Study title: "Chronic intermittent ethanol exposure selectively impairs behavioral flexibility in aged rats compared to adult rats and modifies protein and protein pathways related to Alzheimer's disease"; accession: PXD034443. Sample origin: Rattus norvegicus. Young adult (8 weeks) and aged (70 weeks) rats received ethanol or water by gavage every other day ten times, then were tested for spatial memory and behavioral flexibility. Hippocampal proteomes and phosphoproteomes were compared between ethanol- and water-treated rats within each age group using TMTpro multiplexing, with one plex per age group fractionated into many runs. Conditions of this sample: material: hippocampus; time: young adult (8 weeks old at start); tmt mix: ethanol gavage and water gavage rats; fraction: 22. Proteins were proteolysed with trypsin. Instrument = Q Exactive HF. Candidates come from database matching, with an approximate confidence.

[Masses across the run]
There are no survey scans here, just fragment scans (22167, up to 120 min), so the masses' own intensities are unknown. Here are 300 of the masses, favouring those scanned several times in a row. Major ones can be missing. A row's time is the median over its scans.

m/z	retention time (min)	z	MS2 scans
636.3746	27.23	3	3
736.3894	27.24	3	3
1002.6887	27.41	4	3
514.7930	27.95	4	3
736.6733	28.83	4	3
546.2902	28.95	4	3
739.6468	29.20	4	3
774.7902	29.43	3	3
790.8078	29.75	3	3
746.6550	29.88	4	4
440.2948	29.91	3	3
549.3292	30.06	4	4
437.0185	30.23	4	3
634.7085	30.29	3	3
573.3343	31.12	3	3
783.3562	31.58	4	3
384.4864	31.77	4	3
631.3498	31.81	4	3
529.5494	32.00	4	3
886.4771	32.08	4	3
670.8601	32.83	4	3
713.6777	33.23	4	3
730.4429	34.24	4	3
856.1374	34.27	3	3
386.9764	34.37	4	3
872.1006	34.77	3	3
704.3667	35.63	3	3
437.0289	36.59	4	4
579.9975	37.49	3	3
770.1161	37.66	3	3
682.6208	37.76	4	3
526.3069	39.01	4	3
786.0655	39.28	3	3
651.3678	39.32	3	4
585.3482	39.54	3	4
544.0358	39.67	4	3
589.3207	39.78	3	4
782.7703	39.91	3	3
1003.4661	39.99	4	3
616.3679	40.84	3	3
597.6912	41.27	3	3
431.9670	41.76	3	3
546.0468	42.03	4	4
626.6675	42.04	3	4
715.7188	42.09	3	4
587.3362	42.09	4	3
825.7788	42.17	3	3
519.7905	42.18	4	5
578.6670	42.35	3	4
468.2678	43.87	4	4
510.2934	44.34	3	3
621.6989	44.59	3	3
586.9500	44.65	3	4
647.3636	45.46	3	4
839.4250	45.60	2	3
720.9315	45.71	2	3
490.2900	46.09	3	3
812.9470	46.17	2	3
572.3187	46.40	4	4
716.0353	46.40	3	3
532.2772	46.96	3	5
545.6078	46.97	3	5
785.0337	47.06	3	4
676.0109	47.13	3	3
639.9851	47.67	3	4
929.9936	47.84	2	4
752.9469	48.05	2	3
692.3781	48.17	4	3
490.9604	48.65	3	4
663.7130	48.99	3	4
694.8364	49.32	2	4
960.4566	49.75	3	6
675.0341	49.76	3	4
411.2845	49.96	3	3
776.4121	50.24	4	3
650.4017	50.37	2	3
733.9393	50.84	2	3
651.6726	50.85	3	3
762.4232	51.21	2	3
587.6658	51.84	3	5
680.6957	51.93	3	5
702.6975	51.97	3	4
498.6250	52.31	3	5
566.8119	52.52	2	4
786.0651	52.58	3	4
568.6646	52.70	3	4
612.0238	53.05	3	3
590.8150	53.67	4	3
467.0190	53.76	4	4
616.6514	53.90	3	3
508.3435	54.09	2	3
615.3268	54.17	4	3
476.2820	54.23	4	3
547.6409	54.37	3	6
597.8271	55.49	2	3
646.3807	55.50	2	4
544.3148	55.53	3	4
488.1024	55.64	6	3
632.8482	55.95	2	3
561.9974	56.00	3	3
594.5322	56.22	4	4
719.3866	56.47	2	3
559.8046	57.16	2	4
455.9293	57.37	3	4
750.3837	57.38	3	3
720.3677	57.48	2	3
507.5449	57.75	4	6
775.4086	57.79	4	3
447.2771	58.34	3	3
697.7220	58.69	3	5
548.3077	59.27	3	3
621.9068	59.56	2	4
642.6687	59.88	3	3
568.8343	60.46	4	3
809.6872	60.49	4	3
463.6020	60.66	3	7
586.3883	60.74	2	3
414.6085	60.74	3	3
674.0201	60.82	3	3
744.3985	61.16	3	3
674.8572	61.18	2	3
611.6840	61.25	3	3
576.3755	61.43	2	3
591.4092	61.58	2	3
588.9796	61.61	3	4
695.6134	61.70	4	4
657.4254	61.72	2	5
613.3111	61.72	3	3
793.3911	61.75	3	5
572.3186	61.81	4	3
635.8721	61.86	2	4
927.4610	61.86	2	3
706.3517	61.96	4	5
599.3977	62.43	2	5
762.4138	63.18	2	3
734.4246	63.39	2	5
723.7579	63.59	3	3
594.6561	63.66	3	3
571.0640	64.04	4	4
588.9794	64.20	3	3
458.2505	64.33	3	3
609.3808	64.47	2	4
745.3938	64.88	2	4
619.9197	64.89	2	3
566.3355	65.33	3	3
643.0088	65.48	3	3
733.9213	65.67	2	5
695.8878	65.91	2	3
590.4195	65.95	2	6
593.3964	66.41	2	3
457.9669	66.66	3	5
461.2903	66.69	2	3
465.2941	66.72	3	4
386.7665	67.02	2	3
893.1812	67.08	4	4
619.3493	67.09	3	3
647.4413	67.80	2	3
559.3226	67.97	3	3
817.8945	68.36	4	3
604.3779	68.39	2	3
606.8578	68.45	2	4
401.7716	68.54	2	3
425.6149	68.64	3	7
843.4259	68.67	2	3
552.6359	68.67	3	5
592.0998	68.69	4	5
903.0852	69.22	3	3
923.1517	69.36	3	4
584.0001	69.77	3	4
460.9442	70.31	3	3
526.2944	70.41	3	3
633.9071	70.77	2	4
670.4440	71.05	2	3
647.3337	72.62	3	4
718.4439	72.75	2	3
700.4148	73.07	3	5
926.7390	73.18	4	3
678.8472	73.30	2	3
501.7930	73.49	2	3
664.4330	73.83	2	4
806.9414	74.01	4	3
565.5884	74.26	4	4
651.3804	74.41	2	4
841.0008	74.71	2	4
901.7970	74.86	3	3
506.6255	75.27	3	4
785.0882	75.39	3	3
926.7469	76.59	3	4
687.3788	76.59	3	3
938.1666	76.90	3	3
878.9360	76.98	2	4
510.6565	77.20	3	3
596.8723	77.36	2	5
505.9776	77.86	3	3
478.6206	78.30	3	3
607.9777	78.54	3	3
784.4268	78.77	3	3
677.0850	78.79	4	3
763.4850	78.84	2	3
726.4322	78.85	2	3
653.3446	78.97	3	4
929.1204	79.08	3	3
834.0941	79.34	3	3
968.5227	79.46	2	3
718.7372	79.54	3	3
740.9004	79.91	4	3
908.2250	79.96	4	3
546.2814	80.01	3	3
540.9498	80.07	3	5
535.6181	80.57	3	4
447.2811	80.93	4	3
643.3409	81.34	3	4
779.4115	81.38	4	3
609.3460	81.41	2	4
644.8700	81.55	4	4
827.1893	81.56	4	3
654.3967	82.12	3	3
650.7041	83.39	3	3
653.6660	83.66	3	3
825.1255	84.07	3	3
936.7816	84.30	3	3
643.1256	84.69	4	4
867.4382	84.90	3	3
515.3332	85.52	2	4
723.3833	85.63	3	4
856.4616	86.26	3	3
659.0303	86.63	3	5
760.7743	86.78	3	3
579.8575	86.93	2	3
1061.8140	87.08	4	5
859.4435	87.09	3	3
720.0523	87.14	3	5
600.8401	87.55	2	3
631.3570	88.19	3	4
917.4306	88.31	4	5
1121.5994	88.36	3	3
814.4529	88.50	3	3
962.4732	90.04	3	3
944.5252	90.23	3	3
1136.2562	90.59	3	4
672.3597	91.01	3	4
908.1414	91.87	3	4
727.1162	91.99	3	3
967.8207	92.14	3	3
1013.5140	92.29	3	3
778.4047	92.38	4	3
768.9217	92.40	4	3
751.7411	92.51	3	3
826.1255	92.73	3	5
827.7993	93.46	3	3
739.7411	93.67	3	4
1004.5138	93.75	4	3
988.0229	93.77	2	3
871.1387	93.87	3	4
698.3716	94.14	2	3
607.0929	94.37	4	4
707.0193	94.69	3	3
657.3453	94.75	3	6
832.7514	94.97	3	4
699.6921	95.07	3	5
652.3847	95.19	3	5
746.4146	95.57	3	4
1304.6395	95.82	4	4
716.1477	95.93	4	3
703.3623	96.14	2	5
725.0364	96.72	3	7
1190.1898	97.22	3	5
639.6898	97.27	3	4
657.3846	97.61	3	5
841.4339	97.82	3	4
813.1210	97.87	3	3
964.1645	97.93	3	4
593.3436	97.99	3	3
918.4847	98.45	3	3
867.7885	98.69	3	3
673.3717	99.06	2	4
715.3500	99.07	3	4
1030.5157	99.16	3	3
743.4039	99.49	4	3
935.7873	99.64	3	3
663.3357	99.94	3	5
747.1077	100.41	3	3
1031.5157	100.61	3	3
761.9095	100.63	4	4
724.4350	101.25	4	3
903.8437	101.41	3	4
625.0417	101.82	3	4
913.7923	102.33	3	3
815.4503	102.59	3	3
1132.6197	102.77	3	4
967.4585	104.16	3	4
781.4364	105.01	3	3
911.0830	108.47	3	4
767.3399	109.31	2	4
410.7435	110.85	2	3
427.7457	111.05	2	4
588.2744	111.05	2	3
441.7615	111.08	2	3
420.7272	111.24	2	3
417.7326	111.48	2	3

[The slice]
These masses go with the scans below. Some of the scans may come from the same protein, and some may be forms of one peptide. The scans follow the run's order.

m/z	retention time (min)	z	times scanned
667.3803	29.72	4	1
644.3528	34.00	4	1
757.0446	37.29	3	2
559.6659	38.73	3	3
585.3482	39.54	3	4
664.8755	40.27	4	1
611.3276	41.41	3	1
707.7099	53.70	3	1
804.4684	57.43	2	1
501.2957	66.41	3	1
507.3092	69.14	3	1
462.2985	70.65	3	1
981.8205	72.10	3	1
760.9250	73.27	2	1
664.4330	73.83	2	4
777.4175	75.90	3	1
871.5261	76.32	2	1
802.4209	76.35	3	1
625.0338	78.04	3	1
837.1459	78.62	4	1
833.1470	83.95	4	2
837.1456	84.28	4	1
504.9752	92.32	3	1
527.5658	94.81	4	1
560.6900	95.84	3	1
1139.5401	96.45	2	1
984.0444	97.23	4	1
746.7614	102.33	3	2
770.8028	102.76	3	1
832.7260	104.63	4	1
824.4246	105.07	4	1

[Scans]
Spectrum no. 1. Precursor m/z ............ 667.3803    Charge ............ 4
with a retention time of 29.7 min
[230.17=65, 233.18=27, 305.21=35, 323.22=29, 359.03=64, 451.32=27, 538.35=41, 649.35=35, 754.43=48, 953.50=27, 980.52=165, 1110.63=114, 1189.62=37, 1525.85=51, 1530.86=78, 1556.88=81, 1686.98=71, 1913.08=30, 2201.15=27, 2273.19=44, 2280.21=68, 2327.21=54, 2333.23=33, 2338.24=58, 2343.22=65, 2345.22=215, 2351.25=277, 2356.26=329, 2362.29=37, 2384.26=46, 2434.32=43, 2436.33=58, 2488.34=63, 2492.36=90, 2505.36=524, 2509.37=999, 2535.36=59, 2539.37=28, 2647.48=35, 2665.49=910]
Peak identities:
  451.32 y1
  538.35 y2
  754.43 y4
  980.52 y6
  1556.88 y9
  1110.63 b4
  1686.98 b7
  1913.08 b9
  305.21 tag ion
Suggested sequence: (tmtpro)-EK(tmtpro)EDSGK(tmtpro)PESESK(tmtpro) - 90%

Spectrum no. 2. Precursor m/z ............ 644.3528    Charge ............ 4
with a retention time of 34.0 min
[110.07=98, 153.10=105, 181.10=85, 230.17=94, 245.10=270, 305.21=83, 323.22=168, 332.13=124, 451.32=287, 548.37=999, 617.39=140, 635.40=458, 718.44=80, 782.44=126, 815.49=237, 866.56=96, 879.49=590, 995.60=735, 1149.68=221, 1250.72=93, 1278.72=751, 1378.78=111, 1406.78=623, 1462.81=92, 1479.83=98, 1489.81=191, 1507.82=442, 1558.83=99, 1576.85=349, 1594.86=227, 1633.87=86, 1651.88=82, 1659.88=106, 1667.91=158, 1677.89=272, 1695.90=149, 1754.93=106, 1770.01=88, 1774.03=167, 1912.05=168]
Peak identities:
  451.32 y1
  548.37 y2
  635.40 y3
  782.44 y4
  879.49 y5
  866.56 b2
  995.60 b3
  1149.68 b5
  1278.72 b6
  1406.78 b7
  1507.82 b8
  1594.86 b9
  1695.90 b10
  617.39 y3-18
  718.44 y4-64
  815.49 y5-64
  1489.81 b8-18
  1576.85 b9-18
  1677.89 b10-18
  1250.72 a6
  1378.78 a7
  1479.83 a8
  1667.91 a10
  245.10 int(PM(ox))
  332.13 int(PM(ox)S)
  305.21 tag ion
Suggested sequence: (tmtpro)-EK(tmtpro)EPGEQTSTPM(ox)SPK(tmtpro) - 99%

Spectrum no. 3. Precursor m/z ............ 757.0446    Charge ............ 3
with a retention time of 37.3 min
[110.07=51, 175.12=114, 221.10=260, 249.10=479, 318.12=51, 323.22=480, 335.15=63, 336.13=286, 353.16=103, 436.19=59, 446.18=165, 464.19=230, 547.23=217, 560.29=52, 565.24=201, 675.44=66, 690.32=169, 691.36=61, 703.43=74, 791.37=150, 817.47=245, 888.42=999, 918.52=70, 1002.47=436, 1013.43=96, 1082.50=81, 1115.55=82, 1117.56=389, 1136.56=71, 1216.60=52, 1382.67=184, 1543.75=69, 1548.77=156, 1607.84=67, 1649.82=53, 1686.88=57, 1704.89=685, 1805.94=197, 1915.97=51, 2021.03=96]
Peak identities:
  175.12 y1
  690.32 y6
  791.37 y7
  888.42 y8
  1002.47 y9
  1115.55 y10
  1216.60 y11
  691.36 b10^2
  1382.67 y13-18
  1136.56 b8-18
  335.15 int(HSQ-18)
  353.16 int(HSQ)
  110.07 immonium H
Suggested sequence: (tmtpro)-Q(-nh3)HSQTPSTLNPTMPASER - 20%; or (tmtpro)-QHSQ(-nh3)TPSTLNPTMPASER - 20%
The site of the modification is ambiguous.

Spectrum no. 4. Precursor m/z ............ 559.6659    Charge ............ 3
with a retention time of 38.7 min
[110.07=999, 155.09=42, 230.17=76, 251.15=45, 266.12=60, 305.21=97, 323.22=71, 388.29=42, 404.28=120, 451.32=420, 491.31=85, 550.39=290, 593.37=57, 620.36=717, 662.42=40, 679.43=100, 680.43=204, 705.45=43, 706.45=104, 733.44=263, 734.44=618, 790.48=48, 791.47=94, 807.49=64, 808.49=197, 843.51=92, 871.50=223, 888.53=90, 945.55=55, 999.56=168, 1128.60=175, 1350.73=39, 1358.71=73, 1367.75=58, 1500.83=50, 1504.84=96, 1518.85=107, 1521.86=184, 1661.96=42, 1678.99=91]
Peak identities:
  451.32 y1
  550.39 y2
  679.43 y3
  807.49 y4
  404.28 b1
  491.31 b2
  620.36 b3
  733.44 b4
  705.45 a4
  251.15 int(LH)
  266.12 int(HQ)
  110.07 immonium H
  305.21 tag ion
Suggested sequence: (tmtpro)-VSELHQEVK(tmtpro) - 99%

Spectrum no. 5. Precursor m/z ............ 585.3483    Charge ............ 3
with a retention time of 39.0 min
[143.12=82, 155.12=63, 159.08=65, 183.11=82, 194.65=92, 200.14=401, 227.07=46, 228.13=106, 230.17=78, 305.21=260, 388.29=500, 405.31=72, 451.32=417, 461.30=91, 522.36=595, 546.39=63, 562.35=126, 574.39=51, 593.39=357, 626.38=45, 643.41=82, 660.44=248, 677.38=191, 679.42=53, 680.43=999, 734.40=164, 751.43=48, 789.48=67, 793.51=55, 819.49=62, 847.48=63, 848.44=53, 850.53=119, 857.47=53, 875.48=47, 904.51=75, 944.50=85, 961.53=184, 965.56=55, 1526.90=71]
Peak identities:
  451.32 y1
  522.36 y2
  593.39 y3
  680.43 y4
  793.51 y5
  850.53 y6
  965.56 y7
  1526.90 y9
  228.13 b2
  660.44 b3
  789.48 b4
  904.51 b5
  961.53 b6
  643.41 b3-17
  944.50 b6-17
  200.14 a2
  159.08 int(SA)
  546.39 int(LK(tmtpro))
  562.35 int(K(tmtpro)E)
  677.38 int(K(tmtpro)ED)
  734.40 int(K(tmtpro)EDG)
  305.21 tag ion
Suggested sequence: NLK(tmtpro)EDGISAAK(tmtpro) - 99%

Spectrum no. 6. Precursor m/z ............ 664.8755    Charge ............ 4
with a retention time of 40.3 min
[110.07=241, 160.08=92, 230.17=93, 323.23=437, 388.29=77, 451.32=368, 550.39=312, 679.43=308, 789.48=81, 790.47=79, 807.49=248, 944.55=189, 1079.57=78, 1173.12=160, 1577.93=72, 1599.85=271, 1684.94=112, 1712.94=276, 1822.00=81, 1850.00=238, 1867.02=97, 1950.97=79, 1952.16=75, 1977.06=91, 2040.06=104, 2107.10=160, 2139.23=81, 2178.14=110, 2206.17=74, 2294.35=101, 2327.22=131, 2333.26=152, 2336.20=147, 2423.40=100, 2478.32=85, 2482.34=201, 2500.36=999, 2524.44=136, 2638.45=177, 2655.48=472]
Against scan 4, this peptide measures about 979.50 Da heavier. The peaks in common include that scan's y1, y2, y3 and y4. Shifted by that mass: that scan's b3 to 1599.85 (b9 here), b4 to 1712.94 (b10 here).
Peak identities:
  451.32 y1
  550.39 y2
  679.43 y3
  807.49 y4
  944.55 y5
  1599.85 b9
  1712.94 b10
  1850.00 b11
  2107.10 b13
  2206.17 b14
  789.48 y4-18
  790.47 y4-17
  1684.94 a10
  1822.00 a11
  110.07 immonium H
Suggested sequence: (tmtpro)-MTEADK(tmtpro)VSELHQEVK(tmtpro) - 90%

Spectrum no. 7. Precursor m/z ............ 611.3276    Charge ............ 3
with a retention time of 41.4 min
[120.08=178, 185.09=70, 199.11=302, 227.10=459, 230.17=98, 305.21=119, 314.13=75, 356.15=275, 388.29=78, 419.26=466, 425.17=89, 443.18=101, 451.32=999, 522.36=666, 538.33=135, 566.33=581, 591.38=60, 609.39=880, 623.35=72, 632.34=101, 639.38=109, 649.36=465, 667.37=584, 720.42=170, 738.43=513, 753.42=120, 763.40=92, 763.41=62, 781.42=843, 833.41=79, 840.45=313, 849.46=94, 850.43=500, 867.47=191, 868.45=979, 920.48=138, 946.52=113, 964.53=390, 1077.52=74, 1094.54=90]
Peak identities:
  451.32 y1
  522.36 y2
  609.39 y3
  738.43 y4
  867.47 y5
  964.53 y6
  419.26 b1
  566.33 b2
  667.37 b3
  781.42 b4
  868.45 b5
  1094.54 b7
  591.38 y3-18
  720.42 y4-18
  849.46 y5-18
  946.52 y6-18
  649.36 b3-18
  763.41 b4-18
  850.43 b5-18
  1077.52 b7-17
  538.33 a2
  639.38 a3
  753.42 a4
  840.45 a5
  185.09 int(SP)
  199.11 int(PE-28)
  227.10 int(PE)
  314.13 int(SPE)
  356.15 int(PEE)
  443.18 int(SPEE)
  120.08 immonium F
  305.21 tag ion
Suggested sequence: (tmtpro)-NFTNSPEESAK(tmtpro) - 99%

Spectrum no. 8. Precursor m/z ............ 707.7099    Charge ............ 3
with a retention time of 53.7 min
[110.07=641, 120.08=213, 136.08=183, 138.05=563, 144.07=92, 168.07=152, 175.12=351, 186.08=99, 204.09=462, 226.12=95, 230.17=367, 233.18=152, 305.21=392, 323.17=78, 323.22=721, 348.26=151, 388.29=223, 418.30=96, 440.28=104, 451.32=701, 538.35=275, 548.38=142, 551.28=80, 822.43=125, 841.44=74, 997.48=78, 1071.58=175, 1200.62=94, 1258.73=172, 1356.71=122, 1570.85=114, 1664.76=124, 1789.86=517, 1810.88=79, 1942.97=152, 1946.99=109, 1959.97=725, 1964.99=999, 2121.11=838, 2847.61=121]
Peak identities:
  175.12 y1
  1071.58 y6
  1200.62 y7
  1356.71 y9
  1570.85 y11
  551.28 b2
  822.43 b5
  1946.99 b12
  2121.11 precursor
  136.08 immonium Y
  305.21 tag ion
Suggested sequence: (tmtpro)-MDTLGVEYGDK(tmtpro)ER - 85%

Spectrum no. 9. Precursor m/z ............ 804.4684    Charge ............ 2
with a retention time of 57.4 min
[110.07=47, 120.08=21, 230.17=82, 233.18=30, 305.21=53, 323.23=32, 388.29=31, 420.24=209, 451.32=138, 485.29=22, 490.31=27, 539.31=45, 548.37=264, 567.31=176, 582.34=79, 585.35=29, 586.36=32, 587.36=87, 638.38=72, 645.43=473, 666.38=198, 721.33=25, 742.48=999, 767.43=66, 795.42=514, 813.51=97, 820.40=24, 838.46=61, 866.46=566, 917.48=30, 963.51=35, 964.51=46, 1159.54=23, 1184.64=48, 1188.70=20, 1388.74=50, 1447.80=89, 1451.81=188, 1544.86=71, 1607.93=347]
Peak identities:
  451.32 y1
  548.37 y2
  645.43 y3
  742.48 y4
  813.51 y5
  1188.70 y8
  420.24 b1
  567.31 b2
  666.38 b3
  795.42 b4
  866.46 b5
  963.51 b6
  539.31 a2
  638.38 a3
  767.43 a4
  838.46 a5
  1607.93 precursor
  120.08 immonium F
  305.21 tag ion
Suggested sequence: (tmtpro)-DFVEAPPPK(tmtpro) - 99%

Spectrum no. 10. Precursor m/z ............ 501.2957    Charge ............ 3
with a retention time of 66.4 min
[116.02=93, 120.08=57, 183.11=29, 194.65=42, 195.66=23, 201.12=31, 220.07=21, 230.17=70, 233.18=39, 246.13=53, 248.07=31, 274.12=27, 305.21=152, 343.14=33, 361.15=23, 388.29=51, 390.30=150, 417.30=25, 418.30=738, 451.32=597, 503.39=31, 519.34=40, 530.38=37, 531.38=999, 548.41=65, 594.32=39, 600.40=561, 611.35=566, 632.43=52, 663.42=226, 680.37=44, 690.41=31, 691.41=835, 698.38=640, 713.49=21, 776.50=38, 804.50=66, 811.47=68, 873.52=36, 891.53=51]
Peak identities:
  451.32 y1
  611.35 y2
  698.38 y3
  811.47 y4
  418.30 b1
  531.38 b2
  691.41 b3
  804.50 b4
  891.53 b5
  594.32 y2-17
  680.37 y3-18
  873.52 b5-18
  390.30 a1
  503.39 a2
  663.42 a3
  776.50 a4
  183.11 int(IS-18)
  201.12 int(IS)
  220.07 int(SC(cam)-28)
  246.13 int(LC(cam)-28)
  248.07 int(SC(cam))
  274.12 int(LC(cam))
  343.14 int(C(cam)IS-18)
  361.15 int(C(cam)IS)
  305.21 tag ion
Suggested sequence: (tmtpro)-ILC(cam)ISC(cam)K(tmtpro) - 99%

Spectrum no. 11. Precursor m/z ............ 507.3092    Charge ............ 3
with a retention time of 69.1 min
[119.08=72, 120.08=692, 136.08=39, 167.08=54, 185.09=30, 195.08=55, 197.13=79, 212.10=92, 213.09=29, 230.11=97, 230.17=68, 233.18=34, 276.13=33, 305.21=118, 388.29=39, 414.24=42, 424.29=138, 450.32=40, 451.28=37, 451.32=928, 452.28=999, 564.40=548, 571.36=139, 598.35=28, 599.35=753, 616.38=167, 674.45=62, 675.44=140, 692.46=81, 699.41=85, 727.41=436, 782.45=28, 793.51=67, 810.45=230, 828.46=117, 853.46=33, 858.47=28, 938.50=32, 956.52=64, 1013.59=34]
Peak identities:
  451.32 y1
  564.40 y2
  692.46 y3
  793.51 y4
  452.28 b1
  599.35 b2
  727.41 b3
  828.46 b4
  956.52 b5
  674.45 y3-18
  675.44 y3-17
  810.45 b4-18
  938.50 b5-18
  424.29 a1
  571.36 a2
  699.41 a3
  212.10 int(QT-18)
  230.11 int(QT)
  276.13 int(FQ)
  120.08 immonium F
  305.21 tag ion
Suggested sequence: (tmtpro)-FFQTQIK(tmtpro) - 99%

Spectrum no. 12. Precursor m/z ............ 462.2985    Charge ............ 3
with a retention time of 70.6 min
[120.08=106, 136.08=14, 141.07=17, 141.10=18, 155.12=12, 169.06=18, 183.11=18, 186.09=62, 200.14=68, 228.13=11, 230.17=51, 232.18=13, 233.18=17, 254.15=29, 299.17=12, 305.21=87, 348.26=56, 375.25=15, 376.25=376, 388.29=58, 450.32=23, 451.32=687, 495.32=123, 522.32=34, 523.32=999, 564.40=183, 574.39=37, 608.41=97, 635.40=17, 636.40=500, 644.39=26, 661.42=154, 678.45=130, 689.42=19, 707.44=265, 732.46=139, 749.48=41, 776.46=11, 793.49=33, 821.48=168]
Peak identities:
  451.32 y1
  564.40 y2
  678.45 y3
  749.48 y4
  375.25 y4^2
  376.25 b1
  523.32 b2
  636.40 b3
  707.44 b4
  821.48 b5
  661.42 y3-17
  732.46 y4-17
  348.26 a1
  495.32 a2
  608.41 a3
  793.49 a5
  186.09 int(AN)
  200.14 int(NL-28)
  228.13 int(NL)
  299.17 int(IAN)
  120.08 immonium F
  305.21 tag ion
Suggested sequence: (tmtpro)-AFIANLK(tmtpro) - 99%

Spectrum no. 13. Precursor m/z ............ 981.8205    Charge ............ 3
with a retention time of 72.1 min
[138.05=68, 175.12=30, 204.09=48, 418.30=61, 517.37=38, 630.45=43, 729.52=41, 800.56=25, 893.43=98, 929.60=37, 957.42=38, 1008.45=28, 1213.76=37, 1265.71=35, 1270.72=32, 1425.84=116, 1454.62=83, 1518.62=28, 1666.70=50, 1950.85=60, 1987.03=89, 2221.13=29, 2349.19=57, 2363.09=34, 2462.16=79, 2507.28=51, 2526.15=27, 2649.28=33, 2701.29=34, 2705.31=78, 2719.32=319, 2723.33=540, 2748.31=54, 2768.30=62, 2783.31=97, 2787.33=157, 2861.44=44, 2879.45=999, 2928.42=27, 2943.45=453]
Peak identities:
  175.12 y1
  957.42 y7
  1518.62 y12
  2526.15 y21
  418.30 b1
  517.37 b2
  630.45 b3
  729.52 b4
  800.56 b5
  929.60 b6
  1213.76 b8
  1425.84 b10
  1987.03 b15
  2221.13 b17
  2349.19 b18
  893.43 y7-64
  1454.62 y12-64
  1666.70 y14-64
  1950.85 y16-64
  2363.09 y20-64
  2462.16 y21-64
  2943.45 precursor
Suggested sequence: (tmtpro)-IVIVAEQRPDSTEEDSFQWM(ox)SR - 99%

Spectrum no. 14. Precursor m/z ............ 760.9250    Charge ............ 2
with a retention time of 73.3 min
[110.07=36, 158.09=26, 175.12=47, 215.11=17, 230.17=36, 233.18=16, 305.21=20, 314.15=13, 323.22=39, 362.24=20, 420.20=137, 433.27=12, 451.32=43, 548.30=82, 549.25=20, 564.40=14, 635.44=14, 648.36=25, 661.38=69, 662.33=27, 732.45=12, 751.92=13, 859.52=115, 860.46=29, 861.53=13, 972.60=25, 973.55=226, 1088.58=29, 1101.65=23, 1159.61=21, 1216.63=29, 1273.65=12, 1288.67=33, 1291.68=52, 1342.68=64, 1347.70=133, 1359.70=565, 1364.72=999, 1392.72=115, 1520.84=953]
Peak identities:
  175.12 y1
  420.20 y4
  549.25 y5
  662.33 y6
  860.46 y8
  973.55 y9
  1088.58 y10
  1159.61 y11
  362.24 b1
  433.27 b2
  548.30 b3
  661.38 b4
  859.52 b6
  972.60 b7
  1101.65 b8
  158.09 y1-17
  215.11 y2-17
  751.92 precursor-18^2
  1520.84 precursor
  305.21 tag ion
Suggested sequence: (tmtpro)-GADLVVIEGMGR - 99%

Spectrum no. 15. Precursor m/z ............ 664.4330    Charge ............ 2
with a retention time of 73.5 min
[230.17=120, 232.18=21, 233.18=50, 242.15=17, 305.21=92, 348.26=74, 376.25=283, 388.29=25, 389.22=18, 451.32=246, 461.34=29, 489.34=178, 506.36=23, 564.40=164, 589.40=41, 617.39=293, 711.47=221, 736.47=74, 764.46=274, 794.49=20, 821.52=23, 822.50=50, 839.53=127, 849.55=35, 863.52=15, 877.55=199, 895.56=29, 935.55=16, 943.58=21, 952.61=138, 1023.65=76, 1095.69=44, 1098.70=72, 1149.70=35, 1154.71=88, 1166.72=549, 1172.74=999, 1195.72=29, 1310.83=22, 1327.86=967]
Peak identities:
  451.32 y1
  564.40 y2
  711.47 y3
  839.53 y5
  952.61 y6
  376.25 b1
  489.34 b2
  617.39 b4
  764.46 b5
  877.55 b6
  822.50 y5-17
  348.26 a1
  461.34 a2
  589.40 a4
  736.47 a5
  849.55 a6
  1327.86 precursor
  242.15 int(IGA)
  389.22 int(IGAF)
  305.21 tag ion
Suggested sequence: (tmtpro)-AIGAFLK(tmtpro) - 98%

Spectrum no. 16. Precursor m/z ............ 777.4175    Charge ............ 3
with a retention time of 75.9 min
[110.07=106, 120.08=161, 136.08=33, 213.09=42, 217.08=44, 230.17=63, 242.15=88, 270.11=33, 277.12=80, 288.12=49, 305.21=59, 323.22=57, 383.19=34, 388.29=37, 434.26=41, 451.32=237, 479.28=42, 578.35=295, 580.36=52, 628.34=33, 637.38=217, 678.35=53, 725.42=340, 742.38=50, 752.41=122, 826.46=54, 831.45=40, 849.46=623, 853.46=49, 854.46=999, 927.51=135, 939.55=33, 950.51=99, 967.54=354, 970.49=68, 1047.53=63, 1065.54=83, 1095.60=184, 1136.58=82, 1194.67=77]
Peak identities:
  451.32 y1
  580.36 y2
  637.38 y3
  752.41 y4
  849.46 y5
  950.51 y6
  1065.54 y7
  1136.58 y8
  479.28 b2
  578.35 b3
  725.42 b4
  854.46 b5
  967.54 b6
  1095.60 b7
  1194.67 b8
  831.45 y5-18
  1047.53 y7-18
  826.46 a5
  939.55 a6
  213.09 int(PD)
  217.08 int(DT)
  242.15 int(LQ)
  270.11 int(PDG)
  277.12 int(FE)
  288.12 int(ADT)
  120.08 immonium F
  305.21 tag ion
Suggested sequence: (tmtpro)-SSVFELQVADTPDGEK(tmtpro) - 99%

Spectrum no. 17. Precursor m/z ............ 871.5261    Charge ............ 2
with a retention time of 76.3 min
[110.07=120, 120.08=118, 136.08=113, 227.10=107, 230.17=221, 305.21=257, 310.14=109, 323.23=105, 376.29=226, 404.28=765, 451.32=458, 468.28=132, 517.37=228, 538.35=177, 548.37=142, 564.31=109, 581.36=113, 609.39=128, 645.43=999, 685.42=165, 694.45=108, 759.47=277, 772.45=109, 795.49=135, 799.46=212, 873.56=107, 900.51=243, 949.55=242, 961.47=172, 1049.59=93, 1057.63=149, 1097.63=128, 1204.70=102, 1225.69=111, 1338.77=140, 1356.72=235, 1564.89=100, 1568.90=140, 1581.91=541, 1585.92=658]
Peak identities:
  451.32 y1
  538.35 y2
  685.42 y3
  799.46 y4
  1097.63 y7
  1225.69 y8
  1338.77 y9
  404.28 b1
  517.37 b2
  645.43 b3
  759.47 b4
  1057.63 b7
  1204.70 b8
  376.29 a1
  120.08 immonium F
  305.21 tag ion
Suggested sequence: (tmtpro)-VIQNLANFSK(tmtpro) - 99%

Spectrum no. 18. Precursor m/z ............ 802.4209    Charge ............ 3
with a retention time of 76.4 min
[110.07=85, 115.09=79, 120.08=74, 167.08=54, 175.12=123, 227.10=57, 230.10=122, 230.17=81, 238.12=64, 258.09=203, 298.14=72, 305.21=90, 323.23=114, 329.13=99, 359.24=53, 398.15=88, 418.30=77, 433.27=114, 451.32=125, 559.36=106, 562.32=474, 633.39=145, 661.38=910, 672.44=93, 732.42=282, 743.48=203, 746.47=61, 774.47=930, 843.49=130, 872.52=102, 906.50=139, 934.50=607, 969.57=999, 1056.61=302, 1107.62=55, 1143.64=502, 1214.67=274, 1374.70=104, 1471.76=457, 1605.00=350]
Peak identities:
  175.12 y1
  359.24 y3
  559.36 y5
  672.44 y6
  743.48 y7
  872.52 y8
  969.57 y9
  1056.61 y10
  1143.64 y11
  1214.67 y12
  1374.70 y13
  1471.76 y14
  433.27 b1
  562.32 b2
  661.38 b3
  774.47 b4
  934.50 b5
  633.39 a3
  746.47 a4
  906.50 a5
  227.10 int(PE)
  230.10 int(C(cam)P-28)
  258.09 int(C(cam)P)
  298.14 int(PEA)
  329.13 int(PC(cam)A)
  305.21 tag ion
Suggested sequence: (tmtpro)-QEVIC(cam)PC(cam)ASSPEALTVAIR - 99%

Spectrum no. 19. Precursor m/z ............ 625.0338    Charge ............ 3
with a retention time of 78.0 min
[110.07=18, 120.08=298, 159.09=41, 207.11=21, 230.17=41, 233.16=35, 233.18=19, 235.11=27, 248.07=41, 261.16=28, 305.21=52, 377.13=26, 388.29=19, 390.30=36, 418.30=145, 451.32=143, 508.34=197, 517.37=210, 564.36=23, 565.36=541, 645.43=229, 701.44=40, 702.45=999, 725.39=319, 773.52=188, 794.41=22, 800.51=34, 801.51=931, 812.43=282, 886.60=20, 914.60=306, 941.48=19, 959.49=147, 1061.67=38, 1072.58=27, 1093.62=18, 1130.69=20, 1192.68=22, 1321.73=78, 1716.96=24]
Peak identities:
  451.32 y1
  508.34 y2
  565.36 y3
  725.39 y4
  812.43 y5
  959.49 y6
  1072.58 y7
  418.30 b1
  517.37 b2
  645.43 b3
  702.45 b4
  801.51 b5
  914.60 b6
  1061.67 b7
  794.41 y5-18
  941.48 y6-18
  1130.69 b8-18
  390.30 a1
  773.52 a5
  886.60 a6
  207.11 int(FS-28)
  233.16 int(IF-28)
  235.11 int(FS)
  248.07 int(SC(cam))
  261.16 int(IF)
  120.08 immonium F
  305.21 tag ion
Suggested sequence: (tmtpro)-LVQGVIFSC(cam)GGK(tmtpro) - 99%

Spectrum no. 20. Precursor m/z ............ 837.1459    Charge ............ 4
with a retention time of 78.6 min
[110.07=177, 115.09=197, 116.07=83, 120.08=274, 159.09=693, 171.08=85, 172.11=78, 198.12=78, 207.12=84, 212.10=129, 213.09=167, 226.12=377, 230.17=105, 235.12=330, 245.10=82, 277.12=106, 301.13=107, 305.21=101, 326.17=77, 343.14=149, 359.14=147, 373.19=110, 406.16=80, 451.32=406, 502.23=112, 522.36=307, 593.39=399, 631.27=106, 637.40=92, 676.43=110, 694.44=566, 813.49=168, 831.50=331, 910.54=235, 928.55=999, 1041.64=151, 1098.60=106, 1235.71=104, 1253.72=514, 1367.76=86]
Peak identities:
  451.32 y1
  522.36 y2
  593.39 y3
  694.44 y4
  831.50 y5
  928.55 y6
  1041.64 y7
  1253.72 y9
  1367.76 y10
  676.43 y4-18
  813.49 y5-18
  910.54 y6-18
  1235.71 y9-18
  171.08 b2-18
  198.12 int(PQ-28)
  207.12 int(PH-28)
  212.10 int(NP)
  213.09 int(PD)
  226.12 int(PQ)
  235.12 int(PH)
  277.12 int(FE)
  301.13 int(NW)
  326.17 int(PDL)
  343.14 int(PMN)
  359.14 int(GP(ox)GM)
  373.19 int(PQF)
  406.16 int(FEE)
  502.23 int(PQFE)
  631.27 int(PQFEE)
  110.07 immonium H
  120.08 immonium F
  159.09 immonium W
  305.21 tag ion
Suggested sequence: STSGP(ox)GMPMNWPQFEEWNPDLPHTAAK(tmtpro) - 30%; or STSGPGMPM(ox)NWPQFEEWNPDLPHTAAK(tmtpro) - 20%; or STSGPGM(ox)PMNWPQFEEWNPDLPHTAAK(tmtpro) - 20%; or STSGPGMPMNWPQFEEW(ox)NPDLPHTAAK(tmtpro) - 10%
The site of the modification is ambiguous.

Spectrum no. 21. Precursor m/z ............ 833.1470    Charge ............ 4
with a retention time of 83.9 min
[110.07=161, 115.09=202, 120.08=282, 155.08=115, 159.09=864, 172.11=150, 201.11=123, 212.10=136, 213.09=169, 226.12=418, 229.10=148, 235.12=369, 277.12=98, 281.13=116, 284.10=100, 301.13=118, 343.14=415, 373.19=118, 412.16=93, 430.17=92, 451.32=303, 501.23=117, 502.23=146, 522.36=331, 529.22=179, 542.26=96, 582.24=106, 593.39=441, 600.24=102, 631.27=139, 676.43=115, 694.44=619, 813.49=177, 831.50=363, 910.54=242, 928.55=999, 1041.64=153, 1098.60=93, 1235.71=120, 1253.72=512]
Peak identities:
  451.32 y1
  522.36 y2
  593.39 y3
  694.44 y4
  831.50 y5
  928.55 y6
  1041.64 y7
  1253.72 y9
  676.43 y4-18
  813.49 y5-18
  910.54 y6-18
  1235.71 y9-18
  600.24 b7-18
  155.08 int(GP)
  201.11 int(MP-28)
  212.10 int(NP)
  213.09 int(PD)
  226.12 int(PQ)
  229.10 int(MP)
  235.12 int(PH)
  277.12 int(FE)
  301.13 int(NW)
  343.14 int(PMN)
  373.19 int(PQF)
  412.16 int(EWN-18)
  430.17 int(EWN)
  502.23 int(PQFE)
  529.22 int(PMNW)
  631.27 int(PQFEE)
  110.07 immonium H
  120.08 immonium F
  159.09 immonium W
Suggested sequence: STSGPGMPMNWPQFEEWNPDLPHTAAK(tmtpro) - 90%

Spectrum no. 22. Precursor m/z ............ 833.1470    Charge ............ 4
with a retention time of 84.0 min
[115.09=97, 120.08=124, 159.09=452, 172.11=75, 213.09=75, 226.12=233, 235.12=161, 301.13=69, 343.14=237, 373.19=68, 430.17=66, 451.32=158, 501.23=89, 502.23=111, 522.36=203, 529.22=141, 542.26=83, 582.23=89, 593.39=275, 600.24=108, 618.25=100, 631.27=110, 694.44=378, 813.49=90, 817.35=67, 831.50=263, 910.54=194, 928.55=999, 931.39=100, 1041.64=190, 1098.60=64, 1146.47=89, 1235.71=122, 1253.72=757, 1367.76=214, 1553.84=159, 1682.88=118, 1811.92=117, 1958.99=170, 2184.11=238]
The same precursor as scan 21 and at about the same time. Recurring here: that scan's y1, y2, y3, y4, y5, y6, y7 and y9.
Peak identities:
  451.32 y1
  522.36 y2
  593.39 y3
  694.44 y4
  831.50 y5
  928.55 y6
  1041.64 y7
  1253.72 y9
  1367.76 y10
  1553.84 y11
  1682.88 y12
  1811.92 y13
  1958.99 y14
  2184.11 y16
  618.25 b7
  1146.47 b11
  813.49 y5-18
  910.54 y6-18
  1235.71 y9-18
  600.24 b7-18
  213.09 int(PD)
  226.12 int(PQ)
  235.12 int(PH)
  301.13 int(NW)
  343.14 int(PMN)
  373.19 int(PQF)
  430.17 int(EWN)
  502.23 int(PQFE)
  529.22 int(PMNW)
  631.27 int(PQFEE)
  817.35 int(PQFEEW)
  120.08 immonium F
  159.09 immonium W
Suggested sequence: STSGPGMPMNWPQFEEWNPDLPHTAAK(tmtpro) - 99%

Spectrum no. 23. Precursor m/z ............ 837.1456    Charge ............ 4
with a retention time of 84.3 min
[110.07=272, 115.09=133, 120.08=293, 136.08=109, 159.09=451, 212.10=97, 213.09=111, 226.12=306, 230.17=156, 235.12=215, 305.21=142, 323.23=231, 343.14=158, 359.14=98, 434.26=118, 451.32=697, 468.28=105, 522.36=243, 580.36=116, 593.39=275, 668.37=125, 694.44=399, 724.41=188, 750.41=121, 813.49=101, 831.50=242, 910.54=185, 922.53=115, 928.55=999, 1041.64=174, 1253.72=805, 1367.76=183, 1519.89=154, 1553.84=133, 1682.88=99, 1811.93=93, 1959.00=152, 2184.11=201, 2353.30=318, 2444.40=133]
Peak identities:
  451.32 y1
  522.36 y2
  593.39 y3
  694.44 y4
  831.50 y5
  928.55 y6
  1041.64 y7
  1253.72 y9
  1367.76 y10
  1553.84 y11
  1682.88 y12
  1811.93 y13
  1959.00 y14
  2184.11 y16
  813.49 y5-18
  910.54 y6-18
  212.10 int(NP)
  213.09 int(PD)
  226.12 int(PQ)
  235.12 int(PH)
  343.14 int(PMN)
  359.14 int(GP(ox)GM)
  110.07 immonium H
  120.08 immonium F
  159.09 immonium W
  305.21 tag ion
Suggested sequence: STSGP(ox)GMPMNWPQFEEWNPDLPHTAAK(tmtpro) - 35%; or STSGPGMPM(ox)NWPQFEEWNPDLPHTAAK(tmtpro) - 25%; or STSGPGM(ox)PMNWPQFEEWNPDLPHTAAK(tmtpro) - 25%; or STSGPGMPMNW(ox)PQFEEWNPDLPHTAAK(tmtpro) - 10%
The site of the modification is ambiguous.

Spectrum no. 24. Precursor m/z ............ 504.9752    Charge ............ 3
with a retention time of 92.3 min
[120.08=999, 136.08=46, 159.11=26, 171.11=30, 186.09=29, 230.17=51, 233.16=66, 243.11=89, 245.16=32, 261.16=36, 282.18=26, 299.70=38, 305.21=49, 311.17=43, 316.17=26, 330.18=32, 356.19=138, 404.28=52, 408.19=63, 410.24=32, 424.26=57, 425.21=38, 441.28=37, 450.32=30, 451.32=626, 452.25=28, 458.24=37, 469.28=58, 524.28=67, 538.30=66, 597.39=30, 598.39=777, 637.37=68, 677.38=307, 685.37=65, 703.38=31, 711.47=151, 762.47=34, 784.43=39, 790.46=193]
Peak identities:
  451.32 y1
  598.39 y2
  299.70 y2^2
  711.47 y3
  171.11 b2
  356.19 b4
  469.28 b5
  703.38 b7
  452.25 b5-17
  685.37 b7-18
  784.43 b8-18
  441.28 a5
  186.09 int(GQ)
  233.16 int(LF-28)
  243.11 int(GGQ)
  261.16 int(LF)
  120.08 immonium F
  305.21 tag ion
Suggested sequence: LGGQLFSVIFK(tmtpro) - 99%

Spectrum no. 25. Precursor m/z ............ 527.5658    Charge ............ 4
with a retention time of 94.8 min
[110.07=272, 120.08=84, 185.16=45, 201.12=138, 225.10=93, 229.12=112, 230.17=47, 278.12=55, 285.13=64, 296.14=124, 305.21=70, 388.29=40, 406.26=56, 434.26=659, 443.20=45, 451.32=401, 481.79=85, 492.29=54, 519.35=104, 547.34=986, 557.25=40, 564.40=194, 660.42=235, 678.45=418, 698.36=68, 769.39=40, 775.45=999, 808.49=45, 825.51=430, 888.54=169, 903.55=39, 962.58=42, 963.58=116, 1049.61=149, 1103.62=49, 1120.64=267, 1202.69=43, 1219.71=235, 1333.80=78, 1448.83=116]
Peak identities:
  451.32 y1
  564.40 y2
  678.45 y3
  825.51 y4
  962.58 y5
  481.79 y5^2
  1049.61 y6
  1120.64 y7
  1219.71 y8
  434.26 b1
  547.34 b2
  660.42 b3
  775.45 b4
  888.54 b5
  808.49 y4-17
  1103.62 y7-17
  1202.69 y8-17
  406.26 a1
  519.35 a2
  201.12 int(LD-28)
  225.10 int(SH)
  229.12 int(LD)
  278.12 int(ASH-18)
  285.13 int(HF)
  296.14 int(ASH)
  443.20 int(ASHF)
  110.07 immonium H
  120.08 immonium F
  305.21 tag ion
Suggested sequence: (tmtpro)-ELLDLVASHFNLK(tmtpro) - 99%

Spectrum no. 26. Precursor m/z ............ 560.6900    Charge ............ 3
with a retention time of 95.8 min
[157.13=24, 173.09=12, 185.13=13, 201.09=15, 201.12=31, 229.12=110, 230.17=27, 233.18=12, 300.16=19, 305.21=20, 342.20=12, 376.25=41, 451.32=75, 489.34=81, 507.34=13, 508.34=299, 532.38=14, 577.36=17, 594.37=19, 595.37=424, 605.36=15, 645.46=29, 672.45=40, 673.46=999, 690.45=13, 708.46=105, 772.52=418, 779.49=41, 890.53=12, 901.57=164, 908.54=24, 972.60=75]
Peak identities:
  451.32 y1
  908.54 y5
  489.34 b2
  673.46 b4
  772.52 b5
  890.53 y5-18
  532.38 a3
  645.46 a4
  157.13 int(AL-28)
  185.13 int(AL)
  305.21 tag ion
Suggested sequence: (tmtpro)-LAALVLQESK(tmtpro) - 90%

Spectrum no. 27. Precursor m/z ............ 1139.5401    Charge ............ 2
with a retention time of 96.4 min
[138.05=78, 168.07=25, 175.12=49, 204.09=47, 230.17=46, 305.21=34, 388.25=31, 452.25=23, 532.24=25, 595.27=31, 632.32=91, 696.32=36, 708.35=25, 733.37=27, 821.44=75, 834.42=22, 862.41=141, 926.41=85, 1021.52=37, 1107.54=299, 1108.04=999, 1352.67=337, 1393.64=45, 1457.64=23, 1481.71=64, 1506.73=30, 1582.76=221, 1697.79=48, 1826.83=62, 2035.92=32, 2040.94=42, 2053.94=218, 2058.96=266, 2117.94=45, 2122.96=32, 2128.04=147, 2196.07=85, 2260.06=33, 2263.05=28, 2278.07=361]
Peak identities:
  175.12 y1
  595.27 y5
  708.35 y6
  821.44 y7
  1021.52 y9
  1352.67 y12
  1481.71 y13
  1582.76 y14
  1697.79 y15
  1826.83 y16
  452.25 b1
  696.32 b3
  926.41 b5
  1457.64 b10
  632.32 b3-64
  733.37 b4-64
  862.41 b5-64
  1393.64 b10-64
  1506.73 b11-64
  1107.54 precursor-64^2
  2278.07 precursor
  532.24 int(PFSAE)
  305.21 tag ion
Suggested sequence: (tmtpro)-M(ox)EDTEPFSAELLSAMMR - 99%

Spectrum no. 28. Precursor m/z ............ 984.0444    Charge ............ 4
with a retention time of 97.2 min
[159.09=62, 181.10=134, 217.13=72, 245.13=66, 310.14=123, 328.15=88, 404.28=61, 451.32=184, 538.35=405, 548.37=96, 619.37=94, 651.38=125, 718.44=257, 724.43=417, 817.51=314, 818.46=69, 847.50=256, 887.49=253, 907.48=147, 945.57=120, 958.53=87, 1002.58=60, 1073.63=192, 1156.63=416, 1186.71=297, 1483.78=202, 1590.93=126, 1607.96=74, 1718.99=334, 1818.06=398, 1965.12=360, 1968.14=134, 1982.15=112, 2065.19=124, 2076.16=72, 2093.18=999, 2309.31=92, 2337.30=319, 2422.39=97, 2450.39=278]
Peak identities:
  451.32 y1
  538.35 y2
  724.43 y3
  887.49 y4
  958.53 y5
  1156.63 y7
  1483.78 y10
  404.28 b1
  619.37 b3
  718.44 b4
  817.51 b5
  945.57 b6
  1073.63 b7
  1186.71 b8
  1590.93 b12
  1718.99 b13
  1818.06 b14
  1965.12 b15
  2093.18 b16
  2337.30 b18
  2450.39 b19
  2076.16 b16-17
  2065.19 a16
  2309.31 a18
  2422.39 a19
  217.13 int(PF-28)
  245.13 int(PF)
  310.14 int(PTE-18)
  328.15 int(PTE)
  159.09 immonium W
Suggested sequence: (tmtpro)-VTNVVQQLPAVHQVFQPFLPTEPTAYWSK(tmtpro) - 99%

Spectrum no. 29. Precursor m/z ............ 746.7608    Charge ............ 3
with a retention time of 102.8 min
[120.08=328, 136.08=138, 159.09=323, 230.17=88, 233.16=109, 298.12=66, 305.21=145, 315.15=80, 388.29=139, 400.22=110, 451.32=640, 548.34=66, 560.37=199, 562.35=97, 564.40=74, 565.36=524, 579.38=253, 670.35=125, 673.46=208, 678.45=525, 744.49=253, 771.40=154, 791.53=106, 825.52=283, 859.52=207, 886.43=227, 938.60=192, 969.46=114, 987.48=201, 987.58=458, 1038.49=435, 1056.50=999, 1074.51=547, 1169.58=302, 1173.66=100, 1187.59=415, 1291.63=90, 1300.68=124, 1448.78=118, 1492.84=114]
Peak identities:
  451.32 y1
  565.36 y2
  678.45 y3
  825.52 y4
  938.60 y5
  670.35 b2
  771.40 b3
  886.43 b4
  987.48 b5
  1074.51 b6
  1187.59 b7
  1300.68 b8
  548.34 y2-17
  969.46 b5-18
  1056.50 b6-18
  1169.58 b7-18
  120.08 immonium F
  159.09 immonium W
  305.21 tag ion
Suggested sequence: (tmtpro)-W(diox)FTDTSIILFLNK(tmtpro) - 90%

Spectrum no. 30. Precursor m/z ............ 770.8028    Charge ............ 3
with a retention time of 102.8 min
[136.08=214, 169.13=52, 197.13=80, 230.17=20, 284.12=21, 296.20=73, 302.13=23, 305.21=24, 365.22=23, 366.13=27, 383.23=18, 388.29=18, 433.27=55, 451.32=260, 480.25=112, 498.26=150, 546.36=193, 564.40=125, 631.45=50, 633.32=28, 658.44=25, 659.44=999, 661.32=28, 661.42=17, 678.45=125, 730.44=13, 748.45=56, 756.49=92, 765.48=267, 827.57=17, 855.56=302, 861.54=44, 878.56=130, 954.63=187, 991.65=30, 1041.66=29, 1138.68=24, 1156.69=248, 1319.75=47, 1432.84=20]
Peak identities:
  451.32 y1
  564.40 y2
  678.45 y3
  765.48 y4
  878.56 y5
  991.65 y6
  433.27 b1
  546.36 b2
  659.44 b3
  756.49 b4
  855.56 b5
  954.63 b6
  1041.66 b7
  1156.69 b8
  1319.75 b9
  1432.84 b10
  661.42 y3-17
  748.45 y4-17
  861.54 y5-17
  1138.68 b8-18
  631.45 a3
  827.57 a5
  169.13 int(PV-28)
  197.13 int(PV)
  284.12 int(VSD-18)
  296.20 int(PVV)
  302.13 int(VSD)
  366.13 int(SDY)
  383.23 int(PVVS)
  498.26 int(PVVSD)
  661.32 int(PVVSDY)
  136.08 immonium Y
  305.21 tag ion
Suggested sequence: (tmtpro)-QLIPVVSDYLLSNLK(tmtpro) - 99%

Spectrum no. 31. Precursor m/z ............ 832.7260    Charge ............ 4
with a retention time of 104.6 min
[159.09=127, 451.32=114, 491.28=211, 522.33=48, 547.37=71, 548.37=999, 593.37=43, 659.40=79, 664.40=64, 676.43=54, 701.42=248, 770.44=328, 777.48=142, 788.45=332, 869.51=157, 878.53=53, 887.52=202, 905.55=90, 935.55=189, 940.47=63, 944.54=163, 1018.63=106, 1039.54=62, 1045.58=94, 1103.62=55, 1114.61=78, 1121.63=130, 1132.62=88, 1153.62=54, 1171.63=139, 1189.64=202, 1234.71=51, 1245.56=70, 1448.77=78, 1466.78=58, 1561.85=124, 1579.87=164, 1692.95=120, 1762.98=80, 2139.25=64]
Peak identities:
  451.32 y1
  548.37 y2
  676.43 y3
  777.48 y4
  878.53 y5
  935.55 y6
  1121.63 y7
  1234.71 y8
  2139.25 y17
  491.28 b2
  701.42 b4
  788.45 b5
  887.52 b6
  944.54 b7
  1045.58 b8
  1132.62 b9
  1189.64 b10
  659.40 y3-17
  1103.62 y7-18
  770.44 b5-18
  869.51 b6-18
  1114.61 b9-18
  1171.63 b10-18
  1466.78 b13-18
  1579.87 b14-18
  1692.95 b15-18
  522.33 int(PPTLL)
  593.37 int(PPTLLA)
  159.09 immonium W
Suggested sequence: (tmtpro)-GEPLSVGTSGPPTLLAALQLWGTTQPK(tmtpro) - 99%

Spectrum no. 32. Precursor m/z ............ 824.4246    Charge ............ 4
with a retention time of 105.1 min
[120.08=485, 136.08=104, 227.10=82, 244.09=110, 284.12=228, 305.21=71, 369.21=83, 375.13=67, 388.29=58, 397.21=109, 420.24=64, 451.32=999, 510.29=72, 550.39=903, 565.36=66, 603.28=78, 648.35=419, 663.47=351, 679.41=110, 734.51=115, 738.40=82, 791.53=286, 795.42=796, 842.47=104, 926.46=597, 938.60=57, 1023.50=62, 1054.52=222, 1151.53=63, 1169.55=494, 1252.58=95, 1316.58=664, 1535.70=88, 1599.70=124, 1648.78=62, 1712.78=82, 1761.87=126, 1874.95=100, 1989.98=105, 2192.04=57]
Peak identities:
  451.32 y1
  550.39 y2
  663.47 y3
  734.51 y4
  791.53 y5
  938.60 y6
  420.24 b1
  648.35 b3
  795.42 b4
  926.46 b5
  1054.52 b6
  1169.55 b7
  1316.58 b8
  1599.70 b11
  1712.78 b12
  1151.53 b7-18
  1252.58 b8-64
  1535.70 b11-64
  1648.78 b12-64
  1761.87 b13-64
  1874.95 b14-64
  1989.98 b15-64
  2192.04 b17-64
  227.10 int(PE)
  244.09 int(QD)
  284.12 int(PEG)
  375.13 int(MQD)
  397.21 int(PEGL)
  510.29 int(PEGLL)
  120.08 immonium F
  305.21 tag ion
Suggested sequence: (tmtpro)-DLDFMQDM(ox)PEGLLLDSDTFGALVK(tmtpro) - 99%

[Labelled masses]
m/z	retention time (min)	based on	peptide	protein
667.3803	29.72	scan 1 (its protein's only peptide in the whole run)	(tmtpro)-EK(tmtpro)EDSGK(tmtpro)PESESK(tmtpro)	Arhgef40 (rests on one peptide)
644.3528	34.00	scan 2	(tmtpro)-EK(tmtpro)EPGEQTSTPM(ox)SPK(tmtpro)	Htt
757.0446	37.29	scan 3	(tmtpro)-Q(-nh3)HSQTPSTLNPTMPASER (only a guess)	Syngap1, if the peptide is right
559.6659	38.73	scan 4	(tmtpro)-VSELHQEVK(tmtpro)	Pacsin1
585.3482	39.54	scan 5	NLK(tmtpro)EDGISAAK(tmtpro)	Gnao1
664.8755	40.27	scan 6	(tmtpro)-MTEADK(tmtpro)VSELHQEVK(tmtpro)	Pacsin1
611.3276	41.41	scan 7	(tmtpro)-NFTNSPEESAK(tmtpro)	Impact
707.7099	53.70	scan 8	(tmtpro)-MDTLGVEYGDK(tmtpro)ER	Gnao1
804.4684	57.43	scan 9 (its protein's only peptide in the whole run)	(tmtpro)-DFVEAPPPK(tmtpro)	Larp1 (rests on one peptide)
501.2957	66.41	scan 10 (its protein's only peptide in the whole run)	(tmtpro)-ILC(cam)ISC(cam)K(tmtpro)	Scn1b (rests on one peptide)
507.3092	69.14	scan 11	(tmtpro)-FFQTQIK(tmtpro)	Acsl5
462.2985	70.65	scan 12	(tmtpro)-AFIANLK(tmtpro)	Htt
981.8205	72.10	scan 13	(tmtpro)-IVIVAEQRPDSTEEDSFQWM(ox)SR	Dip2c
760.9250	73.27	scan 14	(tmtpro)-GADLVVIEGMGR	Pank4
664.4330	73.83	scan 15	(tmtpro)-AIGAFLK(tmtpro)	Pank4
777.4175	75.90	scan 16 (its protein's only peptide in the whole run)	(tmtpro)-SSVFELQVADTPDGEK(tmtpro)	Pcdh7 (rests on one peptide)
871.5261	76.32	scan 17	(tmtpro)-VIQNLANFSK(tmtpro)	Syngap1
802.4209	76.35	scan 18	(tmtpro)-QEVIC(cam)PC(cam)ASSPEALTVAIR	Dip2c
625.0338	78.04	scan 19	(tmtpro)-LVQGVIFSC(cam)GGK(tmtpro)	Acsl5
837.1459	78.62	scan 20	STSGP(ox)GMPMNWPQFEEWNPDLPHTAAK(tmtpro) (only a guess)	Pacsin1, if the peptide is right
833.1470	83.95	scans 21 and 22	STSGPGMPMNWPQFEEWNPDLPHTAAK(tmtpro)	Pacsin1
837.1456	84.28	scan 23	STSGP(ox)GMPMNWPQFEEWNPDLPHTAAK(tmtpro) (site uncertain)	Pacsin1
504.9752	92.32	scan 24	LGGQLFSVIFK(tmtpro)	Pank4
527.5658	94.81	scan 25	(tmtpro)-ELLDLVASHFNLK(tmtpro)	Frmd4a
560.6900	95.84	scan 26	(tmtpro)-LAALVLQESK(tmtpro)	a variant or close relative of Frmd4a
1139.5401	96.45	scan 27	(tmtpro)-M(ox)EDTEPFSAELLSAMMR	Gnao1
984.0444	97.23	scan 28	(tmtpro)-VTNVVQQLPAVHQVFQPFLPTEPTAYWSK(tmtpro)	Htt
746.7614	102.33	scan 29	(tmtpro)-W(diox)FTDTSIILFLNK(tmtpro)	a variant or close relative of Gnao1
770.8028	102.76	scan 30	(tmtpro)-QLIPVVSDYLLSNLK(tmtpro)	Htt
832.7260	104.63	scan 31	(tmtpro)-GEPLSVGTSGPPTLLAALQLWGTTQPK(tmtpro)	a variant or close relative of Dip2c
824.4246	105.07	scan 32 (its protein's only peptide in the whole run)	(tmtpro)-DLDFMQDM(ox)PEGLLLDSDTFGALVK(tmtpro)	Pip5k1c (rests on one peptide)

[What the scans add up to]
- Scans 2, 12, 28 and 30: 4 peptides of Huntingtin (Htt, P51111). These scans cover residues 224-230, 1158-1172, 2146-2174 and 2769-2783 of its 3110 residues.
- Scans 4, 6, 21, 22 and 23: 3 peptides of Protein kinase C and casein kinase substrate in neurons protein 1 (Pacsin1, Q9Z0W5). These scans cover residues 85-99 and 286-312 of its 441 residues. Scan 20 may belong here too.
- Scans 5, 8, 27 and 29: 4 peptides of Guanine nucleotide-binding protein G(o) subunit alpha (Gnao1, P59215) or of its close relatives.
- Scans 11 and 19: 2 peptides of Long-chain-fatty-acid--CoA ligase 5 (Acsl5, O88813). These scans cover residues 314-325 and 669-675 of its 683 residues.
- Scans 13, 18 and 31: 3 peptides of Disco-interacting protein 2 homolog C (Dip2c, D3ZZB0) or of its close relatives.
- Scans 14, 15 and 24: 3 peptides of 4'-phosphopantetheine phosphatase (Pank4, Q923S8). These scans cover residues 361-367, 717-728 and 757-767 of its 773 residues.
- Scans 25 and 26: 2 peptides of FERM domain containing 4A (Frmd4a, A0A8I6AR03) or of its close relatives.